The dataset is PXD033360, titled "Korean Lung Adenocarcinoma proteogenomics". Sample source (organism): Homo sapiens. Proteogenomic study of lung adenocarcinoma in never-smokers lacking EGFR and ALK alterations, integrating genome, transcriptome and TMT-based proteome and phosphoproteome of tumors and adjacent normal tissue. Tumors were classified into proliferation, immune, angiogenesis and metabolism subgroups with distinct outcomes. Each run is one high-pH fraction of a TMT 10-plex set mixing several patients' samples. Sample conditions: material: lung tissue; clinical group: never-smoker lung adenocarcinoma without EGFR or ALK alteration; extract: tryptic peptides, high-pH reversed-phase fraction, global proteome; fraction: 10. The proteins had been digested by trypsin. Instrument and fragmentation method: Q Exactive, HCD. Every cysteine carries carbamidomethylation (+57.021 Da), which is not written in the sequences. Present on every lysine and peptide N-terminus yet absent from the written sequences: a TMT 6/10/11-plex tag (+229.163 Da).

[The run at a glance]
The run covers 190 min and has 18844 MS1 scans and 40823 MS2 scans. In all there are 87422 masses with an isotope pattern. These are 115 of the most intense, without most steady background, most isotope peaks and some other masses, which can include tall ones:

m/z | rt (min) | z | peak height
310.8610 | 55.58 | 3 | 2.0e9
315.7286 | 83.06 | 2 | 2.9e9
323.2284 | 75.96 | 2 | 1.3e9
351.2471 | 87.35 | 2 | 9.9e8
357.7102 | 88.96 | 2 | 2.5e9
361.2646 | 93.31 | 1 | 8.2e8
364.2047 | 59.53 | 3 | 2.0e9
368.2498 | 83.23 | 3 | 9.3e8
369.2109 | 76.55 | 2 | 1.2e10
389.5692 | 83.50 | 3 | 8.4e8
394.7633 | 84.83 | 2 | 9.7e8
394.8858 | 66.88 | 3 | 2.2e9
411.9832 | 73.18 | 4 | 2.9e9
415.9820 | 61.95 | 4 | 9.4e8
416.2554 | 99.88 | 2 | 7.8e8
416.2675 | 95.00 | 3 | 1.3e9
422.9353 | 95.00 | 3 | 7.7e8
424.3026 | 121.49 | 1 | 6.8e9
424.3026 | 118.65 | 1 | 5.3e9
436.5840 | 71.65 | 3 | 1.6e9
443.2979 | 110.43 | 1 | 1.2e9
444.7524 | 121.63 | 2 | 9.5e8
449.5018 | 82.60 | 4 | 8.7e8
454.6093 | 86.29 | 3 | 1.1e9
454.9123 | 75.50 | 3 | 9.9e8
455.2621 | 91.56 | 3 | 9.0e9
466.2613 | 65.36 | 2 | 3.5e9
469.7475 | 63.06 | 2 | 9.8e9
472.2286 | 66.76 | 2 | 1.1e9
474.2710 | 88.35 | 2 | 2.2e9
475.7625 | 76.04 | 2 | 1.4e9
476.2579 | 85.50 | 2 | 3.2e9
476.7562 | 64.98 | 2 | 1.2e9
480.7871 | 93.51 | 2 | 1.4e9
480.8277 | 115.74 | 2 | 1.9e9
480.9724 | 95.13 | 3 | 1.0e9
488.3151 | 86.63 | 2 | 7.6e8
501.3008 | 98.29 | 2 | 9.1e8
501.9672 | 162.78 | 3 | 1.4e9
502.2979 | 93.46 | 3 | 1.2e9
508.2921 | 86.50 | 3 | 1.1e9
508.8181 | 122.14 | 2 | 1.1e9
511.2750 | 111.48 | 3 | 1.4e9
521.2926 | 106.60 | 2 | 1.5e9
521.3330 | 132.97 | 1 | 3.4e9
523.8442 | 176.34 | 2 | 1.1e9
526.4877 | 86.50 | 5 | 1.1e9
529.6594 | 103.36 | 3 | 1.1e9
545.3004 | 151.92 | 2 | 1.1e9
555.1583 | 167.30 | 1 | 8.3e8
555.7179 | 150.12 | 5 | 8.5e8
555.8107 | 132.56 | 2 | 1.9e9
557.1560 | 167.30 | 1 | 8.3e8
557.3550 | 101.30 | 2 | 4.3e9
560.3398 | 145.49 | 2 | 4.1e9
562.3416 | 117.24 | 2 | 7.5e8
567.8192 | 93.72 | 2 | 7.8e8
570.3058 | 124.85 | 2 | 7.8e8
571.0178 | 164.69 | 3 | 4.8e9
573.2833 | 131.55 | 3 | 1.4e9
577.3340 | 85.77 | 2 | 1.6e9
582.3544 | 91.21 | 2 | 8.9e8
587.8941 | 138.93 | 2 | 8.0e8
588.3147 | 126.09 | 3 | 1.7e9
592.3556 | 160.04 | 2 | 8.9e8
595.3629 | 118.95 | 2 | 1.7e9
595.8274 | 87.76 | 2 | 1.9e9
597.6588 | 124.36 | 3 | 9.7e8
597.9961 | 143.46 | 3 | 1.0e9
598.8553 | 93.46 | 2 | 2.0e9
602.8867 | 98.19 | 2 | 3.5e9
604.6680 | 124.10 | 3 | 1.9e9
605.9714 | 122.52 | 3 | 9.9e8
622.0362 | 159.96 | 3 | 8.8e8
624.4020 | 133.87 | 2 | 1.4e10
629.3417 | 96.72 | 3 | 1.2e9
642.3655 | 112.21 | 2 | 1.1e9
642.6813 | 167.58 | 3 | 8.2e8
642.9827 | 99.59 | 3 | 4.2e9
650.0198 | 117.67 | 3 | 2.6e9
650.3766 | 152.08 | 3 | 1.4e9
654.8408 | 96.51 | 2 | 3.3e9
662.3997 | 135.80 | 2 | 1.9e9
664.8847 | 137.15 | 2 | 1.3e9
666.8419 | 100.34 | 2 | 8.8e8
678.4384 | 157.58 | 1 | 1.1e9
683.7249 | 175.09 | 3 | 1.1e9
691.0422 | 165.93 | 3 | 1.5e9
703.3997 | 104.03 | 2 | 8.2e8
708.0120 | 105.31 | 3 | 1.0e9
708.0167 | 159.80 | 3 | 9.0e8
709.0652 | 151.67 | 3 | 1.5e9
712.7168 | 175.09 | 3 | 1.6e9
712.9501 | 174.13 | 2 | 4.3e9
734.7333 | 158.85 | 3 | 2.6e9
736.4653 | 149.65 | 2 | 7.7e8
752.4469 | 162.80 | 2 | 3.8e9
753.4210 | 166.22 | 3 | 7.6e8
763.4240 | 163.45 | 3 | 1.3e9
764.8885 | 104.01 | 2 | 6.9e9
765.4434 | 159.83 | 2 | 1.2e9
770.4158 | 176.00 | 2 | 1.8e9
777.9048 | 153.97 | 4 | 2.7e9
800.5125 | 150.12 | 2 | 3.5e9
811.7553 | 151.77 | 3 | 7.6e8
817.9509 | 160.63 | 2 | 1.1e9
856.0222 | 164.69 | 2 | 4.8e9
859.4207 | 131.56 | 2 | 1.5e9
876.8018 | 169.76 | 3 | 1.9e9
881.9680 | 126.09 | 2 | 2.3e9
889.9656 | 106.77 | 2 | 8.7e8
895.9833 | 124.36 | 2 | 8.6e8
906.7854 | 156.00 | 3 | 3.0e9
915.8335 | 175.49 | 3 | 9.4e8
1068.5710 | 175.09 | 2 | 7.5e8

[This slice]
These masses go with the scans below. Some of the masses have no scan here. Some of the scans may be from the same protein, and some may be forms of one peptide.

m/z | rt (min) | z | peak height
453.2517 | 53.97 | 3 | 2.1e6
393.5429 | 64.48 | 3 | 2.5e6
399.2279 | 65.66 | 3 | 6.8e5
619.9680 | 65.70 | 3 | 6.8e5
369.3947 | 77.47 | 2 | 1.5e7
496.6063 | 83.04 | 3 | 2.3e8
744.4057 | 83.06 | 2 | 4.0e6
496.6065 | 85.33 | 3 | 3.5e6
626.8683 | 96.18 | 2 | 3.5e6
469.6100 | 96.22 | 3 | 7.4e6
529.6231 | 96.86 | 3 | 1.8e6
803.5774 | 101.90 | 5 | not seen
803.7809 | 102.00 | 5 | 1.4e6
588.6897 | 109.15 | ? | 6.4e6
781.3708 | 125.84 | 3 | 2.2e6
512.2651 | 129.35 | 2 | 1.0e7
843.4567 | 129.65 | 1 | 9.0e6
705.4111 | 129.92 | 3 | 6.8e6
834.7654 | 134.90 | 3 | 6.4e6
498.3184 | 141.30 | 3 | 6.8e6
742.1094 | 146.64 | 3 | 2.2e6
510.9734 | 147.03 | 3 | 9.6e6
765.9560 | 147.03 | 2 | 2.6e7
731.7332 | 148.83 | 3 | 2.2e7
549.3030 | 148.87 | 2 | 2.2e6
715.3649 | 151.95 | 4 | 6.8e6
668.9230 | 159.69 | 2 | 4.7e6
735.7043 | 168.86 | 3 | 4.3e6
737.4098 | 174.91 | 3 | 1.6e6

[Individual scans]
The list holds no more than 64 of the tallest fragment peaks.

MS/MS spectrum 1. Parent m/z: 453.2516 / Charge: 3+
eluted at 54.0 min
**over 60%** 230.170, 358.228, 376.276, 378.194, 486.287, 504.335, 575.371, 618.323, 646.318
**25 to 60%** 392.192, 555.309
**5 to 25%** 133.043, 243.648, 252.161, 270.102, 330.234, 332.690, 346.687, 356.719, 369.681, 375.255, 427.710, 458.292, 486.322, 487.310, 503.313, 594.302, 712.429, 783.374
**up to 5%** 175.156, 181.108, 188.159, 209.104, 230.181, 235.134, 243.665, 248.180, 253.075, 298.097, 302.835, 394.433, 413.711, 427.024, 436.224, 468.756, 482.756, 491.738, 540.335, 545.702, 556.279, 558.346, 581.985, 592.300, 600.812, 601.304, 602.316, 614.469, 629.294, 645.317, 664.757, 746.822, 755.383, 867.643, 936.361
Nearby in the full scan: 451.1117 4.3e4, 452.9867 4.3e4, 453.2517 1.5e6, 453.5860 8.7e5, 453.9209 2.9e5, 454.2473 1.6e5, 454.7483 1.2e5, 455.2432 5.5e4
What each peak is:
- 376.276: y1 +K
- 504.335: y2 +Q
- 575.371: y3 +A
- 712.429: y4 +H
- 356.719: y4^2
- 358.228: b1 +Q
- 486.287: b2 +Q
- 646.318: b3 +C
- 783.374: b4 +H
- 392.192: b4^2
- 427.710: b5^2 +A
- 491.738: b6^2 +Q
- 486.322: y2-H2O
- 487.310: y2-NH3
- 558.346: y3-NH3
- 629.294: b3-NH3
- 330.234: a1
- 458.292: a2
- 618.323: a3
- 755.383: a4
- 181.108: int(HA-CO)
- 209.104: int(HA)
- 270.102: int(CH-CO)
- 298.097: int(CH)
- 133.043: imm(C(cam))
- 230.170: cleaved tag
ID: QQCHAQK
Probability correct: 99%
Not ruled out: nothing close
From: Carboxymethylenebutenolidase homolog (CMBL, Q96DG6)

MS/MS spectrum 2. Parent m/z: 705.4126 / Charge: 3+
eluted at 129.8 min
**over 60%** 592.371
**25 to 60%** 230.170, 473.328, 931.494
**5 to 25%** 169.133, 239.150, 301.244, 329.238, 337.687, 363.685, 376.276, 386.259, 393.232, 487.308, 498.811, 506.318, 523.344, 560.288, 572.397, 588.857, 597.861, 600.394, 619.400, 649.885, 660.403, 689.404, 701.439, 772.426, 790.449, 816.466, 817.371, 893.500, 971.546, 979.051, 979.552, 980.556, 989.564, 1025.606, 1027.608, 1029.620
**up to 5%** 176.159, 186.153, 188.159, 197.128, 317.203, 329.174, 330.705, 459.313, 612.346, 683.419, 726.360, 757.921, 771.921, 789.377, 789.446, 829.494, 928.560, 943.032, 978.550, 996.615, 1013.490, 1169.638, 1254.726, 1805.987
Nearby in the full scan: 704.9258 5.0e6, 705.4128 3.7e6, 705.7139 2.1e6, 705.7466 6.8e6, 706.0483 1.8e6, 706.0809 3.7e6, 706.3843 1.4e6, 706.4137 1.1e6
What each peak is:
- 376.276: y1 +K
- 473.328: y2 +P
- 572.397: y3 +V
- 829.494: y5 +QE
- 928.560: y6 +V
- 592.371: y8^2 +VR
- 649.885: y9^2 +D
- 757.921: y11^2 +TD
- 893.500: y14^2 +GTI
- 329.238: b1 +V
- 386.259: b2 +G
- 487.308: b3 +T
- 600.394: b4 +I
- 701.439: b5 +T
- 816.466: b6 +D
- 931.494: b7 +D
- 771.921: b12^2
- 1169.638: b9-NH3
- 301.244: a1
- 459.313: a3
- 169.133: int(VP-CO)
- 197.128: int(VP)
- 230.170: cleaved tag
- 772.426: b12^2 isotope
ID: VGTITDDVRVQEVPK
Probability correct: 99%
Not ruled out: nothing close
From: Large ribosomal subunit protein eL18 (RPL18, Q07020)

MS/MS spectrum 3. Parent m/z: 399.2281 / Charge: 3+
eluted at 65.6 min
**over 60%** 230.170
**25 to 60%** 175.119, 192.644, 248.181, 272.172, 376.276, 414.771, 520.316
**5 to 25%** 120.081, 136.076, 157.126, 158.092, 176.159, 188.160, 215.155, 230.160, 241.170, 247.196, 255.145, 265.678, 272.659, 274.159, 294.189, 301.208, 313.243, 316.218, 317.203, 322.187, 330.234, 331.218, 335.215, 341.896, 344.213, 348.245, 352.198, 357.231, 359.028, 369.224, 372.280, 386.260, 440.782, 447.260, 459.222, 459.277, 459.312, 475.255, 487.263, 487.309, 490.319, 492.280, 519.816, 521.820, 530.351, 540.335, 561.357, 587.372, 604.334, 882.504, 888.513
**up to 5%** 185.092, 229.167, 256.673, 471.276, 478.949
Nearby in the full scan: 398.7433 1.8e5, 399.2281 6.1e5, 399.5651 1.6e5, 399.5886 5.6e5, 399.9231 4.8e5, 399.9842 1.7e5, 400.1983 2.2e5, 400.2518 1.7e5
What each peak is: -
ID: unidentified

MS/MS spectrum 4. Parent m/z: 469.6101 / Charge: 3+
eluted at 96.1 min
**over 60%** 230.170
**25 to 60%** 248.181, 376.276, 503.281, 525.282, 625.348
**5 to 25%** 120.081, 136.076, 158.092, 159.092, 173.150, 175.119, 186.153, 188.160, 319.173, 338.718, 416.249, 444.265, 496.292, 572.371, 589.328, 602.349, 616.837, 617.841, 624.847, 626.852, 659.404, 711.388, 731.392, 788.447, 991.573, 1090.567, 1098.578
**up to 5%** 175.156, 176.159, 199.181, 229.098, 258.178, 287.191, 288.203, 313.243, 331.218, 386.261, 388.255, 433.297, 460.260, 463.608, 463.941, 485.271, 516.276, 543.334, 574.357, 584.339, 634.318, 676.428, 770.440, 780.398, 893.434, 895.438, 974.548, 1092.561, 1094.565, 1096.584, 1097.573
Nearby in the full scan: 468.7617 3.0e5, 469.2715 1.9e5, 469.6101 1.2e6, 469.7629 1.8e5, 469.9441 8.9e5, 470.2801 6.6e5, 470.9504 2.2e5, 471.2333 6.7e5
What each peak is:
- 376.276: y1 +K
- 676.428: y4 +SGR
- 338.718: y4^2
- 991.573: y7 +SVE
- 496.292: y7^2
- 416.249: b1 +W
- 503.281: b2 +S
- 602.349: b3 +V
- 731.392: b4 +E
- 516.276: b7^2 +SGR
- 258.178: y2-NH3^2
- 572.371: y3-NH3
- 659.404: y4-NH3
- 788.447: y5-NH3
- 444.265: y6-NH3^2
- 974.548: y7-NH3
- 485.271: b2-H2O
- 584.339: b3-H2O
- 388.255: a1
- 574.357: a3
- 463.608: precursor-H2O^3
- 159.092: imm(W)
- 230.170: cleaved tag
- 463.941: precursor-H2O^3 isotope
ID: WSVESGRK
Probability correct: 98%
Not ruled out: nothing close
From: U3 small nucleolar RNA-interacting protein 2 (RRP9, O43818)

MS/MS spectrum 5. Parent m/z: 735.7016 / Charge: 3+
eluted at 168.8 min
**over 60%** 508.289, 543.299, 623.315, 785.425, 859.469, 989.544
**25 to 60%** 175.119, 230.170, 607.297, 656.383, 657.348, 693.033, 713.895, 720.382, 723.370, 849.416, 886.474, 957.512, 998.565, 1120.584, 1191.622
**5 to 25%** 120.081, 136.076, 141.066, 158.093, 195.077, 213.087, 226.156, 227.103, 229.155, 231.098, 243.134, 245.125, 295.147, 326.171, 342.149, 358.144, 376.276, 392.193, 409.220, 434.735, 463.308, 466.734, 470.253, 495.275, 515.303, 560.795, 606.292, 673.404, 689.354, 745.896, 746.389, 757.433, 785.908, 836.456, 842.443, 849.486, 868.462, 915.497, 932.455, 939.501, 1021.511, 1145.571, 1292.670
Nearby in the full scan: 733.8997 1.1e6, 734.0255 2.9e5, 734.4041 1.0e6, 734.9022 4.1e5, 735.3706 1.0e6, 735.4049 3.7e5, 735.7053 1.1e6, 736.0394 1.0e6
What each peak is:
- 175.119: y1 +R
- 409.220: y3 +FS
- 508.289: y4 +V
- 623.315: y5 +D
- 849.486: y7 +II
- 607.297: b3 +M[+15.9949]TE
- 720.382: b4 +L
- 849.416: b5 +E
- 1021.511: b7 +TA
- 158.093: y1-NH3
- 245.125: y2-NH3
- 392.193: y3-NH3
- 606.292: y5-NH3
- 1120.584: y10-CH4SO
- 1191.622: y11-CH4SO
- 1292.670: y12-CH4SO
- 543.299: b3-CH4SO
- 656.383: b4-CH4SO
- 785.425: b5-CH4SO
- 886.474: b6-CH4SO
- 932.455: b6-H2O
- 957.512: b7-CH4SO
- 120.081: imm(F)
- 230.170: cleaved tag
ID: M[+15.9949]TELETAM[+15.9949]GMIIDVFSR
Probability correct: 55%
Not ruled out: M[+15.9949]TELETAMGM[+15.9949]IIDVFSR (45%)
From: Protein S100-P (S100P, P25815)

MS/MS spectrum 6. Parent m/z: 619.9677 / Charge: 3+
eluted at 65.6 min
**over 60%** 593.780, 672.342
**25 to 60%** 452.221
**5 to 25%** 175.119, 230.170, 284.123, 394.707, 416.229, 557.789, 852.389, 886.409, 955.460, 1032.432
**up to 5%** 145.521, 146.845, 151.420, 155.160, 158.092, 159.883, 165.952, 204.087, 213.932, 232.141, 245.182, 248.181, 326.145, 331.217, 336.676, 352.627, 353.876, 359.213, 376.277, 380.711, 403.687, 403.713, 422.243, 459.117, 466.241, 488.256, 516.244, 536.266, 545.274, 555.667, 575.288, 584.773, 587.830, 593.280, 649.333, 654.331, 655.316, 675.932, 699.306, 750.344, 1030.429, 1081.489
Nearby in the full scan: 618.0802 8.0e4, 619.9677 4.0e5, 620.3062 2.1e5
What each peak is:
- 175.119: y1 +R
- 232.141: y2 +G
- 575.288: y5 +SQQ
- 672.342: y6 +P
- 336.676: y6^2
- 955.460: y9 +PAD
- 750.344: y14^2
- 359.213: b1 +E
- 488.256: b2 +E
- 545.274: b3 +G
- 394.707: b5^2 +SR
- 452.221: b6^2 +D
- 536.266: b8^2 +PA
- 593.780: b9^2 +D
- 158.092: y1-NH3
- 654.331: y6-H2O
- 655.316: y6-NH3
- 886.409: b6-NH3
- 584.773: b9-H2O^2
- 331.217: a1
- 284.123: int(DPA)
- 230.170: cleaved tag
ID: EEGSRDPADPSQQGR
Probability correct: 99%
Not ruled out: nothing close
From: Pleckstrin homology domain-containing family G member 3 (PLEKHG3, A1L390)

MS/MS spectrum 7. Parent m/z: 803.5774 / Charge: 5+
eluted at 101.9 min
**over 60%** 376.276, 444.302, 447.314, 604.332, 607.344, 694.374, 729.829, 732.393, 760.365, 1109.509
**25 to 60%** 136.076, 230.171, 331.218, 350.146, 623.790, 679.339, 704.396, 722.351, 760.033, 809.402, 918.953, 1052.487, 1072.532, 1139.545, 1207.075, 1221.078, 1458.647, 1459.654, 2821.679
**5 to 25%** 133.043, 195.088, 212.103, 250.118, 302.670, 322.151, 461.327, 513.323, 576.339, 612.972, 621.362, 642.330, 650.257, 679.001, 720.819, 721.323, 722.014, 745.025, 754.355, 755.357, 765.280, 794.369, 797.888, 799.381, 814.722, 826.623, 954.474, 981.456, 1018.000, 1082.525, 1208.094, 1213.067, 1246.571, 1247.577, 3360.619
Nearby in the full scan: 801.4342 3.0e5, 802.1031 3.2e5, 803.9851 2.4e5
What each peak is:
- 376.276: y1 +K
- 447.314: y2 +A
- 607.344: y3 +C
- 694.374: y4 +S
- 809.402: y5 +D
- 1052.487: y8 +GGE
- 1109.509: y9 +G
- 1246.571: y10 +H
- 623.790: y10^2
- 1458.647: y12 +PD
- 729.829: y12^2
- 331.218: b1 +T
- 444.302: b2 +L
- 604.332: b3 +C
- 732.393: b4 +Q
- 1072.532: b7 +PNE
- 1018.000: b15^2
- 679.001: b15^3
- 1082.525: b16^2 +E
- 722.014: b16^3
- 1139.545: b17^2 +N
- 760.033: b17^3
- 1221.078: b18^2 +Y
- 720.819: y12-H2O^2
- 576.339: a3
- 704.396: a4
- 195.088: int(HG)
- 212.103: int(PN)
- 350.146: int(PDH)
- 133.043: imm(C(cam))
- 136.076: imm(Y)
- 230.171: cleaved tag
- 679.339: b15^3 isotope
- 721.323: y12-H2O^2 isotope
- 722.351: b16^3 isotope
- 760.365: b17^3 isotope
- 1247.577: y10 isotope
- 1459.654: y12 isotope
ID: TLCQPNEHNNRIEAQENYIPDHGGGEDSCAK with an M+2 precursor
Probability correct: 95%
Not ruled out: nothing close
From: Coiled-coil domain-containing protein 186 (CCDC186, Q7Z3E2)

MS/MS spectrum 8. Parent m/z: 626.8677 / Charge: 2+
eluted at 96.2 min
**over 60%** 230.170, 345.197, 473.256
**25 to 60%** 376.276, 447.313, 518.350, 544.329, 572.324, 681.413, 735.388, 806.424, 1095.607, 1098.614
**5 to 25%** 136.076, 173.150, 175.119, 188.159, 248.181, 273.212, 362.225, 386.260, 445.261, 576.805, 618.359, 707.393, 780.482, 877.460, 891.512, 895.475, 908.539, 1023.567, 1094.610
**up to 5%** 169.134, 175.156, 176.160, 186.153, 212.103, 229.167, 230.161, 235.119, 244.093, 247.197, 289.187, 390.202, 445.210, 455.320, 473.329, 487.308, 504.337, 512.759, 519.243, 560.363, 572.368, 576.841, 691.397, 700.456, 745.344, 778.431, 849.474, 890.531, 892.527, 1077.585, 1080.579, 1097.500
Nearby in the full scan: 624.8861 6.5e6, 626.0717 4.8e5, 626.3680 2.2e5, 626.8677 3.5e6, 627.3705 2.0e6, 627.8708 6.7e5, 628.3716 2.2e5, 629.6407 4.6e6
What each peak is:
- 376.276: y1 +K
- 447.313: y2 +A
- 518.350: y3 +A
- 681.413: y4 +Y
- 780.482: y5 +V
- 908.539: y6 +Q
- 345.197: b1 +D
- 473.256: b2 +Q
- 572.324: b3 +V
- 735.388: b4 +Y
- 806.424: b5 +A
- 877.460: b6 +A
- 891.512: y6-NH3
- 445.261: a2
- 544.329: a3
- 707.393: a4
- 778.431: a5
- 618.359: precursor-NH3^2
- 136.076: imm(Y)
- 230.170: cleaved tag
ID: DQVYAAK
Probability correct: 99%
Not ruled out: nothing close
From: Tudor domain-containing protein 7 (TDRD7, Q8NHU6)

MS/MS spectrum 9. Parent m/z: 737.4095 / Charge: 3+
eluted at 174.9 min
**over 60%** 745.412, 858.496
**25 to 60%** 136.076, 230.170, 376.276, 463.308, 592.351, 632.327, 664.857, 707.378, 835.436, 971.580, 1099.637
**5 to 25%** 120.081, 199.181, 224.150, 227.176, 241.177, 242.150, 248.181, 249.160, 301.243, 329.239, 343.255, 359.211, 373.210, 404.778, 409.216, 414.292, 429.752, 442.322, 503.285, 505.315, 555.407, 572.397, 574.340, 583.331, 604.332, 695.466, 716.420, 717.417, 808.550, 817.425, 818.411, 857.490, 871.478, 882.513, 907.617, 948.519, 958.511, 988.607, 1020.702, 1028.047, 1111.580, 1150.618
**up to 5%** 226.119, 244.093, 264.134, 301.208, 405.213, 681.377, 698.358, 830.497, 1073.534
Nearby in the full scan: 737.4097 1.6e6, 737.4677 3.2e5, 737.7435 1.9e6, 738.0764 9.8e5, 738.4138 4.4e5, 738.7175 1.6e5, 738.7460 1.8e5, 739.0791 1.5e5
What each peak is:
- 376.276: y1 +K
- 463.308: y2 +S
- 592.351: y3 +E
- 707.378: y4 +D
- 835.436: y5 +Q
- 948.519: y6 +L
- 1111.580: y7 +Y
- 343.255: b1 +I
- 503.285: b2 +C
- 632.327: b3 +E
- 745.412: b4 +I
- 858.496: b5 +L
- 971.580: b6 +L
- 1099.637: b7 +Q
- 574.340: y3-H2O
- 817.425: y5-H2O
- 818.411: y5-NH3
- 409.216: y5-H2O^2
- 604.332: a3
- 717.417: a4
- 830.497: a5
- 199.181: int(IL-CO)
- 227.176: int(IL)
- 242.150: int(LQ)
- 244.093: int(QD)
- 405.213: int(LQY)
- 136.076: imm(Y)
- 230.170: cleaved tag
ID: ICEILLQYLQDESK
Probability correct: 99%
Not ruled out: nothing close
From: Sentrin-specific protease 2 (SENP2, Q9HC62)

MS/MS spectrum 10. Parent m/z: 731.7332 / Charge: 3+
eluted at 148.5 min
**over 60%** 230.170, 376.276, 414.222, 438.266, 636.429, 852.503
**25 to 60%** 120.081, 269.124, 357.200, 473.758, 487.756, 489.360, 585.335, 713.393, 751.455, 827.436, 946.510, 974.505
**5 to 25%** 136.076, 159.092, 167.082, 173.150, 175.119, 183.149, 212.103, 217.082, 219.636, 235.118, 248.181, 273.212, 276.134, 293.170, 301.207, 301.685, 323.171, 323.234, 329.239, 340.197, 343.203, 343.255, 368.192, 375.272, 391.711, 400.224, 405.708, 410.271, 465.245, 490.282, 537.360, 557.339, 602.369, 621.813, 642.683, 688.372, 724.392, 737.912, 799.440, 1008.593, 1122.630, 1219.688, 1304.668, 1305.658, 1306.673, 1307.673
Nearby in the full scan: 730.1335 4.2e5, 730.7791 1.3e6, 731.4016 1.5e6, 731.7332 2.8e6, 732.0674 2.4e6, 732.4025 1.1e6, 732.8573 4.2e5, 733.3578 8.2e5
What each peak is:
- 376.276: y1 +K
- 489.360: y2 +I
- 636.429: y3 +F
- 751.455: y4 +D
- 852.503: y5 +T
- 1008.593: y7 +GV
- 1122.630: y8 +N
- 1219.688: y9 +P
- 301.207: b1 +A
- 438.266: b2 +H
- 219.636: b2^2
- 585.335: b3 +F
- 293.170: b3^2
- 713.393: b4 +Q
- 357.200: b4^2
- 827.436: b5 +N
- 414.222: b5^2
- 974.505: b6 +F
- 487.756: b6^2
- 621.813: b9^2 +PNG
- 405.708: b5-NH3^2
- 273.212: a1
- 410.271: a2
- 557.339: a3
- 799.440: a5
- 946.510: a6
- 212.103: int(PN)
- 217.082: int(TD)
- 269.124: int(PNG)
- 276.134: int(FQ)
- 368.192: int(PNGV)
- 120.081: imm(F)
- 230.170: cleaved tag
ID: AHFQNFPNGVTDFIK
Probability correct: 99%
Not ruled out: nothing close
From: Transportin-1 (TNPO1, Q92973)

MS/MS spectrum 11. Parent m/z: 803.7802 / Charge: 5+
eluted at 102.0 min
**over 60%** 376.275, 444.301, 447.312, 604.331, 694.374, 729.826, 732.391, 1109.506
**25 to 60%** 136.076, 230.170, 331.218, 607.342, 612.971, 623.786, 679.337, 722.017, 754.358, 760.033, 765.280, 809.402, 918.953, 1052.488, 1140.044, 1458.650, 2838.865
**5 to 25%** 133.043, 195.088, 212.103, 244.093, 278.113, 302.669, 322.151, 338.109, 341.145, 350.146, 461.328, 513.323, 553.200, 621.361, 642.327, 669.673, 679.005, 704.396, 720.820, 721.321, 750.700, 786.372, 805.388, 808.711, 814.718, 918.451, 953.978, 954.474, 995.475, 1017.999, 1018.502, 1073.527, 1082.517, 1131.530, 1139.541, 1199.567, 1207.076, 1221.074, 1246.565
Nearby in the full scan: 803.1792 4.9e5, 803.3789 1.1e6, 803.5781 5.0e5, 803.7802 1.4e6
What each peak is:
- 376.275: y1 +K
- 447.312: y2 +A
- 607.342: y3 +C
- 694.374: y4 +S
- 809.402: y5 +D
- 995.475: y7 +GE
- 1052.488: y8 +G
- 1109.506: y9 +G
- 1246.565: y10 +H
- 623.786: y10^2
- 1458.650: y12 +PD
- 729.826: y12^2
- 786.372: y13^2 +I
- 331.218: b1 +T
- 444.301: b2 +L
- 604.331: b3 +C
- 732.391: b4 +Q
- 918.451: b13^2
- 953.978: b14^2 +A
- 1017.999: b15^2 +Q
- 679.005: b15^3
- 1082.517: b16^2 +E
- 722.017: b16^3
- 1139.541: b17^2 +N
- 760.033: b17^3
- 1221.074: b18^2 +Y
- 720.820: y12-H2O^2
- 721.321: y12-NH3^2
- 1073.527: b16-H2O^2
- 704.396: a4
- 195.088: int(HG)
- 212.103: int(PN)
- 244.093: int(NE)
- 278.113: int(NY)
- 341.145: int(PNE)
- 350.146: int(PDH)
- 133.043: imm(C(cam))
- 136.076: imm(Y)
- 230.170: cleaved tag
- 679.337: b15^3 isotope
- 918.953: b13^2 isotope
- 954.474: b14^2 isotope
- 1018.502: b15^2 isotope
- 1140.044: b17^2 isotope
ID: TLCQPNEHNNRIEAQENYIPDHGGGEDSCAK with an M+3 precursor
Probability correct: 95%
Not ruled out: nothing close
From: Coiled-coil domain-containing protein 186 (CCDC186, Q7Z3E2)

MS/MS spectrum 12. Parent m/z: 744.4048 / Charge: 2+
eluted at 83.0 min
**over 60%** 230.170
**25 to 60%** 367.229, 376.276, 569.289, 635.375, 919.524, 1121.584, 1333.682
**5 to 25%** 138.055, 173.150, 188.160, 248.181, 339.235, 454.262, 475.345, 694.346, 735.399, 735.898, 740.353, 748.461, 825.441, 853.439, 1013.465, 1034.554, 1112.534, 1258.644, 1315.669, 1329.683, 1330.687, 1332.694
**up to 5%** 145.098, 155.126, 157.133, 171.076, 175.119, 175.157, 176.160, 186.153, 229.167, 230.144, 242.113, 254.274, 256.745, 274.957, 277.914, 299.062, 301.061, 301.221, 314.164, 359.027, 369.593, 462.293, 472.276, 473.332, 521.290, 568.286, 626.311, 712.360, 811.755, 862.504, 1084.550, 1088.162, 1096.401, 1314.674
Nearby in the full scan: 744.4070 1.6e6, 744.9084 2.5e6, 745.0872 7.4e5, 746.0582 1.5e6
What each peak is:
- 376.276: y1 +K
- 475.345: y2 +V
- 635.375: y3 +C
- 748.461: y4 +L
- 862.504: y5 +N
- 919.524: y6 +G
- 1034.554: y7 +D
- 1121.584: y8 +S
- 367.229: b1 +H
- 454.262: b2 +S
- 569.289: b3 +D
- 626.311: b4 +G
- 740.353: b5 +N
- 853.439: b6 +L
- 1013.465: b7 +C
- 1112.534: b8 +V
- 339.235: a1
- 712.360: a5
- 825.441: a6
- 735.399: precursor-H2O^2
- 735.898: precursor-NH3^2
- 230.170: cleaved tag
ID: HSDGNLCVK
Probability correct: 99%
Not ruled out: nothing close
From: Signal recognition particle 9 kDa protein (SRP9, P49458)

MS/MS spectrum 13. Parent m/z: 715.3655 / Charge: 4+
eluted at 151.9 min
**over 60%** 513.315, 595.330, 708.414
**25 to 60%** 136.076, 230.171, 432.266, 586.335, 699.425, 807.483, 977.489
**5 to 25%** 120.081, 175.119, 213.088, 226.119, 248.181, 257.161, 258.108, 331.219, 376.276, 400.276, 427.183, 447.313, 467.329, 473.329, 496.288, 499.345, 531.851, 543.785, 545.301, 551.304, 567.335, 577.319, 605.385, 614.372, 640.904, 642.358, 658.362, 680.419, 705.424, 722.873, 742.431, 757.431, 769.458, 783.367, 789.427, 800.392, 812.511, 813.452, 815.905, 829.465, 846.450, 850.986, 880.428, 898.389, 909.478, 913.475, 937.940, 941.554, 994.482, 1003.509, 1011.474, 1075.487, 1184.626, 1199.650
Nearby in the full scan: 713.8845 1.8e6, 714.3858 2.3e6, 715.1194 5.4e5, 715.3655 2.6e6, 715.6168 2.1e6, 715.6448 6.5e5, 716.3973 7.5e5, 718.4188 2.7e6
What each peak is:
- 175.119: y1 +R
- 513.315: y4 +PQI
- 257.161: y4^2
- 642.358: y5 +E
- 789.427: y6 +F
- 846.450: y7 +G
- 977.489: y8 +M
- 331.219: b1 +T
- 432.266: b2 +T
- 595.330: b3 +Y
- 708.414: b4 +L
- 807.483: b5 +V
- 496.288: y4-NH3
- 1075.487: y9-NH3
- 577.319: b3-H2O
- 567.335: a3
- 680.419: a4
- 226.119: int(PQ)
- 120.081: imm(F)
- 136.076: imm(Y)
- 230.171: cleaved tag
ID: TTYLVLDEADRM[+15.9949]LDMGFEPQIR
Probability correct: 98%
Not ruled out: nothing close
From: Probable ATP-dependent RNA helicase DDX5 (DDX5, P17844)

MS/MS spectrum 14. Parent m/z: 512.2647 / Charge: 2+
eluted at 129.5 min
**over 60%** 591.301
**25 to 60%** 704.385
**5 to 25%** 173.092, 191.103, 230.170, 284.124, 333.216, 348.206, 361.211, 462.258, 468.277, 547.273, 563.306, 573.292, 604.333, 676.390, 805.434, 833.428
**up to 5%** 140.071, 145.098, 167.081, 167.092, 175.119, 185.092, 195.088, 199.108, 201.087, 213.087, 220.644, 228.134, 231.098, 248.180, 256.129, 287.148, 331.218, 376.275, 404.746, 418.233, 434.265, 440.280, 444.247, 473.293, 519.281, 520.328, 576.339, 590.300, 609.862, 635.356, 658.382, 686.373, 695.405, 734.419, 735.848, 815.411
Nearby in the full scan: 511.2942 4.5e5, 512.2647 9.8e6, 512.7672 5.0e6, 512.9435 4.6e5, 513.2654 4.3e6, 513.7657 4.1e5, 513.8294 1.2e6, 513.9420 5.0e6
What each peak is:
- 191.103: y2 +TA
- 361.211: b1 +M
- 462.258: b2 +T
- 591.301: b3 +E
- 704.385: b4 +L
- 833.428: b5 +E
- 173.092: y2-H2O
- 444.247: b2-H2O
- 573.292: b3-H2O
- 686.373: b4-H2O
- 815.411: b5-H2O
- 333.216: a1
- 434.265: a2
- 563.306: a3
- 676.390: a4
- 805.434: a5
- 213.087: int(TE-H2O)
- 231.098: int(TE)
- 230.170: cleaved tag
ID: MTELETA
Probability correct: 95%
Not ruled out: nothing close
From: Protein S100-P (S100P, P25815)

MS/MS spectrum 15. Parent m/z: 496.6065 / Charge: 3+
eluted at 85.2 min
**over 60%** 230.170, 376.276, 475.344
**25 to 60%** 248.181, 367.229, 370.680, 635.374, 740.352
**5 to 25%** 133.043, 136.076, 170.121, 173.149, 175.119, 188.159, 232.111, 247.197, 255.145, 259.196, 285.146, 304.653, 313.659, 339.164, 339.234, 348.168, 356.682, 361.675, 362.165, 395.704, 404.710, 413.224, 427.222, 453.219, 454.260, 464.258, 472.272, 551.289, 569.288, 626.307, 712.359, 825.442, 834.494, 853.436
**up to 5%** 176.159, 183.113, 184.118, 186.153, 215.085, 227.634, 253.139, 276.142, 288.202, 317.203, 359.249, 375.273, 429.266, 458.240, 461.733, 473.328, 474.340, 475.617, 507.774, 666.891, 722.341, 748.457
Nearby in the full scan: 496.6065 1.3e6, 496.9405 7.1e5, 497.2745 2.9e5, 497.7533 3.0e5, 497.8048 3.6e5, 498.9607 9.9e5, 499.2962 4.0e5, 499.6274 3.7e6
The same neutral mass as scan 12, in a different charge state, but 2 min later. Recurring here: that scan's b3, b4, b5, b6, y1, y2, y3 and y4.
What each peak is:
- 376.276: y1 +K
- 475.344: y2 +V
- 635.374: y3 +C
- 748.457: y4 +L
- 367.229: b1 +H
- 184.118: b1^2
- 454.260: b2 +S
- 227.634: b2^2
- 569.288: b3 +D
- 285.146: b3^2
- 626.307: b4 +G
- 313.659: b4^2
- 740.352: b5 +N
- 370.680: b5^2
- 853.436: b6 +L
- 427.222: b6^2
- 359.249: y1-NH3
- 276.142: b3-H2O^2
- 304.653: b4-H2O^2
- 722.341: b5-H2O
- 361.675: b5-H2O^2
- 362.165: b5-NH3^2
- 339.234: a1
- 712.359: a5
- 825.442: a6
- 133.043: imm(C(cam))
- 230.170: cleaved tag
ID: HSDGNLCVK
Probability correct: 99%
Not ruled out: nothing close
From: Signal recognition particle 9 kDa protein (SRP9, P49458)

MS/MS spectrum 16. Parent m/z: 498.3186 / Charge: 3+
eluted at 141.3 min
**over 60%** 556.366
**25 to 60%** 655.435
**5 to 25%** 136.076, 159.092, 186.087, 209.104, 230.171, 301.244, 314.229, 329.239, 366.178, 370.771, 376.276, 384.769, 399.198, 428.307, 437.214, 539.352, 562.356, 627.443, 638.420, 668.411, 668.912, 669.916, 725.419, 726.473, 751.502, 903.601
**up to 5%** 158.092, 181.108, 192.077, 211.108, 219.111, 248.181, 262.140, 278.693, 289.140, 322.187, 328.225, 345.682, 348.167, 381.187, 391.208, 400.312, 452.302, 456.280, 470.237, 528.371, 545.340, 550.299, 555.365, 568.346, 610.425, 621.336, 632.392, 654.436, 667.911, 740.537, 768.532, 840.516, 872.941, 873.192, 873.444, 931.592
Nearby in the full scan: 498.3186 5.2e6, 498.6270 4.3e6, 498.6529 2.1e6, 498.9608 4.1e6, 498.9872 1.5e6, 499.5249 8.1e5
What each peak is:
- 376.276: y1 +K
- 562.356: y2 +W
- 725.419: y3 +Y
- 278.693: b3^2 +RLG
- 328.225: b4^2 +V
- 768.532: b5 +L
- 384.769: b5^2
- 931.592: b6 +Y
- 539.352: b3-NH3
- 638.420: b4-NH3
- 751.502: b5-NH3
- 740.537: a5
- 903.601: a6
- 136.076: imm(Y)
- 159.092: imm(W)
- 230.171: cleaved tag
ID: RLGVLYWK
Probability correct: 99%
Not ruled out: nothing close
From: Acireductone dioxygenase (ADI1, Q9BV57)

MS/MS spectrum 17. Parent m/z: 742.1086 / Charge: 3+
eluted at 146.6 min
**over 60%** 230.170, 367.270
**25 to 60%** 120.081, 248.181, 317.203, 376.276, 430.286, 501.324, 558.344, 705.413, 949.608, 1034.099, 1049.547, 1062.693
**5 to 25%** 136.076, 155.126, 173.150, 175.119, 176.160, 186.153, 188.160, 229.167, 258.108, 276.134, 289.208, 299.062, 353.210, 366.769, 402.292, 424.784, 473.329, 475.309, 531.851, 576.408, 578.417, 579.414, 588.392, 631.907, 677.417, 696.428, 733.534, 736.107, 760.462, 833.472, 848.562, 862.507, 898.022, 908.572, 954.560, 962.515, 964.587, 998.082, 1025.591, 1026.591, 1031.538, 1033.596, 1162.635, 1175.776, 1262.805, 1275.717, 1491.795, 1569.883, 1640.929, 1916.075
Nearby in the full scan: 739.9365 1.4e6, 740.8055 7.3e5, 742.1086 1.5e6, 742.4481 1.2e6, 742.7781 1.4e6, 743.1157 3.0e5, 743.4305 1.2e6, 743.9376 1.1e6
What each peak is:
- 376.276: y1 +K
- 733.534: y2 +K
- 367.270: y2^2
- 848.562: y3 +D
- 424.784: y3^2
- 949.608: y4 +T
- 475.309: y4^2
- 1062.693: y5 +L
- 531.851: y5^2
- 1175.776: y6 +I
- 588.392: y6^2
- 1262.805: y7 +S
- 631.907: y7^2
- 696.428: y8^2 +E
- 760.462: y9^2 +Q
- 862.507: y11^2 +GF
- 898.022: y12^2 +A
- 954.560: y13^2 +L
- 317.203: b1 +S
- 430.286: b2 +L
- 501.324: b3 +A
- 558.344: b4 +G
- 705.413: b5 +F
- 833.472: b6 +Q
- 962.515: b7 +E
- 1049.547: b8 +S
- 1162.635: b9 +I
- 1275.717: b10 +L
- 1491.795: b12 +TD
- 1031.538: b8-H2O
- 289.208: a1
- 402.292: a2
- 473.329: a3
- 677.417: a5
- 736.107: precursor-H2O^3
- 258.108: int(QE)
- 276.134: int(FQ)
- 120.081: imm(F)
- 230.170: cleaved tag
ID: SLAGFQESILTDKK
Probability correct: 99%
Not ruled out: nothing close
From: Conserved oligomeric Golgi complex subunit 7 (COG7, P83436)

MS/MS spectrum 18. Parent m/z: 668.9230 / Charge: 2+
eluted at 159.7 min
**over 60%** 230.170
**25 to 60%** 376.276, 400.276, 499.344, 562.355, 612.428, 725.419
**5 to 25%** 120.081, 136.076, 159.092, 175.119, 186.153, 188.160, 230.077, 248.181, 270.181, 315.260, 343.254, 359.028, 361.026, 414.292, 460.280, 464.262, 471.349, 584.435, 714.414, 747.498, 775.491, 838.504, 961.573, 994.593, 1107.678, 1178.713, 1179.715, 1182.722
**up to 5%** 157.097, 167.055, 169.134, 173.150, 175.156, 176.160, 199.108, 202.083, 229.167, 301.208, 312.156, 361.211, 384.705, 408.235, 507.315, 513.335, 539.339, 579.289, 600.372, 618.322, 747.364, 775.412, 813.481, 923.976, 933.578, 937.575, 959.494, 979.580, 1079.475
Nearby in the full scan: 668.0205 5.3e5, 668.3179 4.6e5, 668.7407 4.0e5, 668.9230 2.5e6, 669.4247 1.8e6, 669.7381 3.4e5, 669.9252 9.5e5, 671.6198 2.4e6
Relative to scan 16, this peptide measures about 156.10 Da lighter. The peaks in common include that scan's y1, y2 and y3. Shifted by that mass: scan 16's b5 to 612.428 (b4 here), b6 to 775.491 (b5 here).
What each peak is:
- 376.276: y1 +K
- 562.355: y2 +W
- 725.419: y3 +Y
- 838.504: y4 +L
- 937.575: y5 +V
- 994.593: y6 +G
- 343.254: b1 +L
- 400.276: b2 +G
- 499.344: b3 +V
- 612.428: b4 +L
- 775.491: b5 +Y
- 961.573: b6 +W
- 315.260: a1
- 471.349: a3
- 584.435: a4
- 747.498: a5
- 933.578: a6
- 157.097: int(GV)
- 270.181: int(GVL)
- 136.076: imm(Y)
- 159.092: imm(W)
- 230.170: cleaved tag
ID: LGVLYWK
Probability correct: 99%
Not ruled out: nothing close
From: Acireductone dioxygenase (ADI1, Q9BV57)

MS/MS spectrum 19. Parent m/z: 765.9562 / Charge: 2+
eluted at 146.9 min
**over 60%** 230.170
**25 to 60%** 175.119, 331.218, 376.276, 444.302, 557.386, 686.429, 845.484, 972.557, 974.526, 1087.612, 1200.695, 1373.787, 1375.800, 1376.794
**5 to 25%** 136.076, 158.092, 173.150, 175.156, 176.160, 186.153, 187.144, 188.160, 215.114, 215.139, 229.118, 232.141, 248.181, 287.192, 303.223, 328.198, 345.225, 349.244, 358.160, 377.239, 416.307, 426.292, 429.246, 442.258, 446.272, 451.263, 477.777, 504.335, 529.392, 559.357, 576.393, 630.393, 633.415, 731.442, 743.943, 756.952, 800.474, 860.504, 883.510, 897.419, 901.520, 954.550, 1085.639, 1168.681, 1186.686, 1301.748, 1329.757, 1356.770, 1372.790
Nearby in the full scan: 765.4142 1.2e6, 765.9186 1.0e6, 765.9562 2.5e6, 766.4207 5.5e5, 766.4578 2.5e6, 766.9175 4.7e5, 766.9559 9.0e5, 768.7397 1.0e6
What each peak is:
- 175.119: y1 +R
- 232.141: y2 +G
- 345.225: y3 +I
- 446.272: y4 +T
- 559.357: y5 +I
- 630.393: y6 +A
- 731.442: y7 +T
- 845.484: y8 +N
- 974.526: y9 +E
- 1087.612: y10 +L
- 1200.695: y11 +L
- 331.218: b1 +T
- 444.302: b2 +L
- 557.386: b3 +L
- 686.429: b4 +E
- 800.474: b5 +N
- 901.520: b6 +T
- 972.557: b7 +A
- 1085.639: b8 +I
- 1186.686: b9 +T
- 158.092: y1-NH3
- 215.114: y2-NH3
- 328.198: y3-NH3
- 429.246: y4-NH3
- 426.292: b2-H2O
- 883.510: b6-H2O
- 954.550: b7-H2O
- 1168.681: b9-H2O
- 303.223: a1
- 416.307: a2
- 529.392: a3
- 756.952: precursor-H2O^2
- 187.144: int(IT-CO)
- 215.139: int(IT)
- 230.170: cleaved tag
ID: TLLENTAITIGR
Probability correct: 99%
Not ruled out: nothing close
From: Transportin-1 (TNPO1, Q92973)

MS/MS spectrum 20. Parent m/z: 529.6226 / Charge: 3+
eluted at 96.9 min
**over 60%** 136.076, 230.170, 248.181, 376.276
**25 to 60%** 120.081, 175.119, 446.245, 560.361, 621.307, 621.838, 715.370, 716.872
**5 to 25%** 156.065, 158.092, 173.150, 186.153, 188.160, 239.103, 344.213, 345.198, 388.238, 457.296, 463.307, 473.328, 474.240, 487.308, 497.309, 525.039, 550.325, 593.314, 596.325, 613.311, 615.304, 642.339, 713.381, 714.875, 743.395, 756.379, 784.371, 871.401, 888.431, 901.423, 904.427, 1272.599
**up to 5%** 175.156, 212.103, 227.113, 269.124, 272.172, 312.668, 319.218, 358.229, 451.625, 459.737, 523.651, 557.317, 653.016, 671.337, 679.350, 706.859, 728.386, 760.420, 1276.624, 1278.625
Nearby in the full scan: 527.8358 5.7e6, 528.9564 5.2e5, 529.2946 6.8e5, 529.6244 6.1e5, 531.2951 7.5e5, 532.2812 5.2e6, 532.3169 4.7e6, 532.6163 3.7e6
What each peak is:
- 376.276: y1 +K
- 463.307: y2 +S
- 560.361: y3 +P
- 557.317: y7^2
- 621.838: y8^2 +E
- 345.198: b1 +D
- 474.240: b2 +E
- 621.307: b3 +F
- 784.371: b4 +Y
- 871.401: b5 +S
- 272.172: y3-NH3^2
- 446.245: a2
- 593.314: a3
- 756.379: a4
- 120.081: imm(F)
- 136.076: imm(Y)
- 230.170: cleaved tag
ID: DEFYSRPSK
Probability correct: 99%
Not ruled out: nothing close
From: Transport and Golgi organization protein 2 homolog (TANGO2, Q6ICL3)

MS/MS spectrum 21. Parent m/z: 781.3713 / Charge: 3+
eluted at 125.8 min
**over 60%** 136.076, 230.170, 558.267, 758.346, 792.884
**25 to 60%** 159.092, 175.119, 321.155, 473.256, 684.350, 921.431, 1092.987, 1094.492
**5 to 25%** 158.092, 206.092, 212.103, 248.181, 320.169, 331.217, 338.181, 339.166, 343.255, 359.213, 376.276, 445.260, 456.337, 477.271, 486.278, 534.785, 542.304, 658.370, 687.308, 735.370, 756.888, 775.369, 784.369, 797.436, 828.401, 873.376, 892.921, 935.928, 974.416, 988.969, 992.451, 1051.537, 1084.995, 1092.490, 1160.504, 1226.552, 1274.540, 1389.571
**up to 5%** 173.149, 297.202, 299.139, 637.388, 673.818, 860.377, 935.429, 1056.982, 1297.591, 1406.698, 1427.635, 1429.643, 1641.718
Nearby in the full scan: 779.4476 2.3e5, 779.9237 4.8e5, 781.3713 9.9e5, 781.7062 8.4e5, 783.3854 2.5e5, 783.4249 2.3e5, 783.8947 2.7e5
What each peak is:
- 175.119: y1 +R
- 338.181: y2 +Y
- 558.267: y4 +GY
- 687.308: y5 +E
- 758.346: y6 +A
- 873.376: y7 +D
- 974.416: y8 +T
- 1160.504: y9 +W
- 1274.540: y10 +N
- 1389.571: y11 +D
- 935.429: y15^2
- 992.451: y16^2 +N
- 359.213: b1 +E
- 473.256: b2 +N
- 684.350: b4 +PN
- 797.436: b5 +L
- 477.271: b6^2 +R
- 534.785: b7^2 +D
- 735.370: b10^2 +NWT
- 792.884: b11^2 +D
- 828.401: b12^2 +A
- 892.921: b13^2 +E
- 921.431: b14^2 +G
- 158.092: y1-NH3
- 320.169: y2-H2O
- 321.155: y2-NH3
- 1641.718: y13-NH3
- 1051.537: b7-NH3
- 784.369: b11-NH3^2
- 331.217: a1
- 445.260: a2
- 775.369: precursor-H2O^3
- 212.103: int(NP)
- 136.076: imm(Y)
- 159.092: imm(W)
- 230.170: cleaved tag
- 935.928: y15^2 isotope
ID: ENPNLRDNWTDAEGYYR
Probability correct: 99%
Not ruled out: nothing close
From: Serine/threonine-protein kinase PRP4 homolog (PRP4K, Q13523)

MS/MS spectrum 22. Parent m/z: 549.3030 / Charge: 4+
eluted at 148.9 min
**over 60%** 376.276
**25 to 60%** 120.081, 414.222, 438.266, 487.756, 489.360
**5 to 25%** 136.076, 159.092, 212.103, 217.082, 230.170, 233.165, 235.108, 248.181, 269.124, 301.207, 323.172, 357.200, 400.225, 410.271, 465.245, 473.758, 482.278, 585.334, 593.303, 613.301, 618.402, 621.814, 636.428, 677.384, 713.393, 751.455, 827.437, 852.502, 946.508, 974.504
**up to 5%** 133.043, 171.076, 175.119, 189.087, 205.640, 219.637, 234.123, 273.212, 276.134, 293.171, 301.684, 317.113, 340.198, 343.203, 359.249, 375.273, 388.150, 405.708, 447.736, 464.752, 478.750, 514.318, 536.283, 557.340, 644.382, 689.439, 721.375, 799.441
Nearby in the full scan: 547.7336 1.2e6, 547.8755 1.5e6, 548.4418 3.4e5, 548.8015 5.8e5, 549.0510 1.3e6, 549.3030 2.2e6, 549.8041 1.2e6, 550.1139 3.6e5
What each peak is:
- 376.276: y1 +K
- 489.360: y2 +I
- 636.428: y3 +F
- 751.455: y4 +D
- 852.502: y5 +T
- 301.207: b1 +A
- 438.266: b2 +H
- 219.637: b2^2
- 585.334: b3 +F
- 293.171: b3^2
- 713.393: b4 +Q
- 357.200: b4^2
- 827.437: b5 +N
- 414.222: b5^2
- 974.504: b6 +F
- 487.756: b6^2
- 536.283: b7^2 +P
- 593.303: b8^2 +N
- 621.814: b9^2 +G
- 359.249: y1-NH3
- 405.708: b5-NH3^2
- 478.750: b6-H2O^2
- 613.301: b9-NH3^2
- 273.212: a1
- 410.271: a2
- 557.340: a3
- 799.441: a5
- 946.508: a6
- 189.087: int(TD-CO)
- 212.103: int(PN)
- 217.082: int(TD)
- 269.124: int(PNG)
- 276.134: int(FQ)
- 120.081: imm(F)
- 230.170: cleaved tag
ID: AHFQNFPNGVTDFIK with an M+1 precursor
Probability correct: 99%
Not ruled out: nothing close
From: Transportin-1 (TNPO1, Q92973)

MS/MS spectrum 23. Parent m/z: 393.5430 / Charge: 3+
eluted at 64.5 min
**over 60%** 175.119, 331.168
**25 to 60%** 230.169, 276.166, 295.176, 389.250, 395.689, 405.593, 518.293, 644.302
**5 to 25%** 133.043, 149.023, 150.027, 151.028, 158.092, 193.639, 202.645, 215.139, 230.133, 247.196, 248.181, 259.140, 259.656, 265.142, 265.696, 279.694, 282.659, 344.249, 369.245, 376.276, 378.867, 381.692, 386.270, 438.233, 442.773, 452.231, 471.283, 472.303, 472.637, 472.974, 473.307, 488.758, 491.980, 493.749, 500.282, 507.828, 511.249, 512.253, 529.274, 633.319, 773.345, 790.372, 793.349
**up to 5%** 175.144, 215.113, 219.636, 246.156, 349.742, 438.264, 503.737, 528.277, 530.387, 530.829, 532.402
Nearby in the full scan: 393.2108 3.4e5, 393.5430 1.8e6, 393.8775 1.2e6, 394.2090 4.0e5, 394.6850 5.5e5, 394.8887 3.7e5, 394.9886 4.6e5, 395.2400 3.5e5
What each peak is:
- 175.119: y1 +R
- 276.166: y2 +T
- 389.250: y3 +L
- 518.293: y4 +E
- 633.319: y5 +D
- 793.349: y6 +C
- 386.270: b1 +R
- 193.639: b1^2
- 331.168: b3^2 +CD
- 790.372: b4 +E
- 395.689: b4^2
- 452.231: b5^2 +L
- 158.092: y1-NH3
- 259.140: y2-NH3
- 500.282: y4-H2O
- 529.274: b2-NH3
- 265.142: b2-NH3^2
- 644.302: b3-NH3
- 773.345: b4-NH3
- 493.749: b6-H2O^2
- 215.139: int(LT)
- 133.043: imm(C(cam))
- 230.169: cleaved tag
ID: RCDELTR
Probability correct: 99%
Not ruled out: nothing close
From: Probable ATP-dependent RNA helicase DDX5 (DDX5, P17844)

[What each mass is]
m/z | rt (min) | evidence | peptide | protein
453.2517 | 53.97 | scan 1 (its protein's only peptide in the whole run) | QQCHAQK | CMBL (rests on one peptide)
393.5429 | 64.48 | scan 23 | RCDELTR | DDX5
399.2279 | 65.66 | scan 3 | no label | -
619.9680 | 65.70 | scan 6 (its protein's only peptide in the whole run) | EEGSRDPADPSQQGR | PLEKHG3 (rests on one peptide)
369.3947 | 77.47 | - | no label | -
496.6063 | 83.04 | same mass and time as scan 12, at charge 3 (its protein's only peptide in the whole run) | HSDGNLCVK | SRP9 (rests on one peptide)
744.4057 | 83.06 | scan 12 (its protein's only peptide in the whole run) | HSDGNLCVK | SRP9 (rests on one peptide)
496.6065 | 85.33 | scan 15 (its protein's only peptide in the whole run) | HSDGNLCVK | SRP9 (rests on one peptide)
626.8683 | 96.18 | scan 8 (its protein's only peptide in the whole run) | DQVYAAK | TDRD7 (rests on one peptide)
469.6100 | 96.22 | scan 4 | WSVESGRK | RRP9
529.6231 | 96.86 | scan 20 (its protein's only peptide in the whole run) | DEFYSRPSK | TANGO2 (rests on one peptide)
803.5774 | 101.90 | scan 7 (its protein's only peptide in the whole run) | TLCQPNEHNNRIEAQENYIPDHGGGEDSCAK with an M+2 precursor | CCDC186 (rests on one peptide)
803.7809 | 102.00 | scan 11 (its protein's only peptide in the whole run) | TLCQPNEHNNRIEAQENYIPDHGGGEDSCAK with an M+3 precursor | CCDC186 (rests on one peptide)
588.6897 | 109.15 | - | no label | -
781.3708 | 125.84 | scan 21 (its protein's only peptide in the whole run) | ENPNLRDNWTDAEGYYR | PRP4K (rests on one peptide)
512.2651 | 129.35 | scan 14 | MTELETA | S100P
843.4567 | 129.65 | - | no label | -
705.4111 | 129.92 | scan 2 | VGTITDDVRVQEVPK | RPL18
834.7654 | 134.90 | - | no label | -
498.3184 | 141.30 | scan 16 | RLGVLYWK | ADI1
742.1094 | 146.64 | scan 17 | SLAGFQESILTDKK | COG7
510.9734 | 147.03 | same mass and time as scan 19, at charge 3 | TLLENTAITIGR | TNPO1
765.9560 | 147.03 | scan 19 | TLLENTAITIGR | TNPO1
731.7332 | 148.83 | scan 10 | AHFQNFPNGVTDFIK | TNPO1
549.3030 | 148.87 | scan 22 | AHFQNFPNGVTDFIK with an M+1 precursor | TNPO1
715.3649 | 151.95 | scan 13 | TTYLVLDEADRM[+15.9949]LDMGFEPQIR | DDX5
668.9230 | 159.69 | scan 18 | LGVLYWK | ADI1
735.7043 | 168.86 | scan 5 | M[+15.9949]TELETAM[+15.9949]GMIIDVFSR (site uncertain) | S100P
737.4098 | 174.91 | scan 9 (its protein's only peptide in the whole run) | ICEILLQYLQDESK | SENP2 (rests on one peptide)

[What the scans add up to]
- Scans 5 and 14: 2 peptides of Protein S100-P (S100P, P25815). These scans cover residues 1-17 of its 95 residues.
- Scans 10, 19 and 22: 2 peptides of Transportin-1 (TNPO1, Q92973). These scans cover residues 86-100 and 774-785 of its 898 residues.
- Scans 13 and 23: 2 peptides of Probable ATP-dependent RNA helicase DDX5 (DDX5, P17844). These scans cover residues 242-263 and 353-359 of its 614 residues.
- Scans 16 and 18: 2 peptides of Acireductone dioxygenase (ADI1, Q9BV57). These scans cover residues 33-40 of its 179 residues.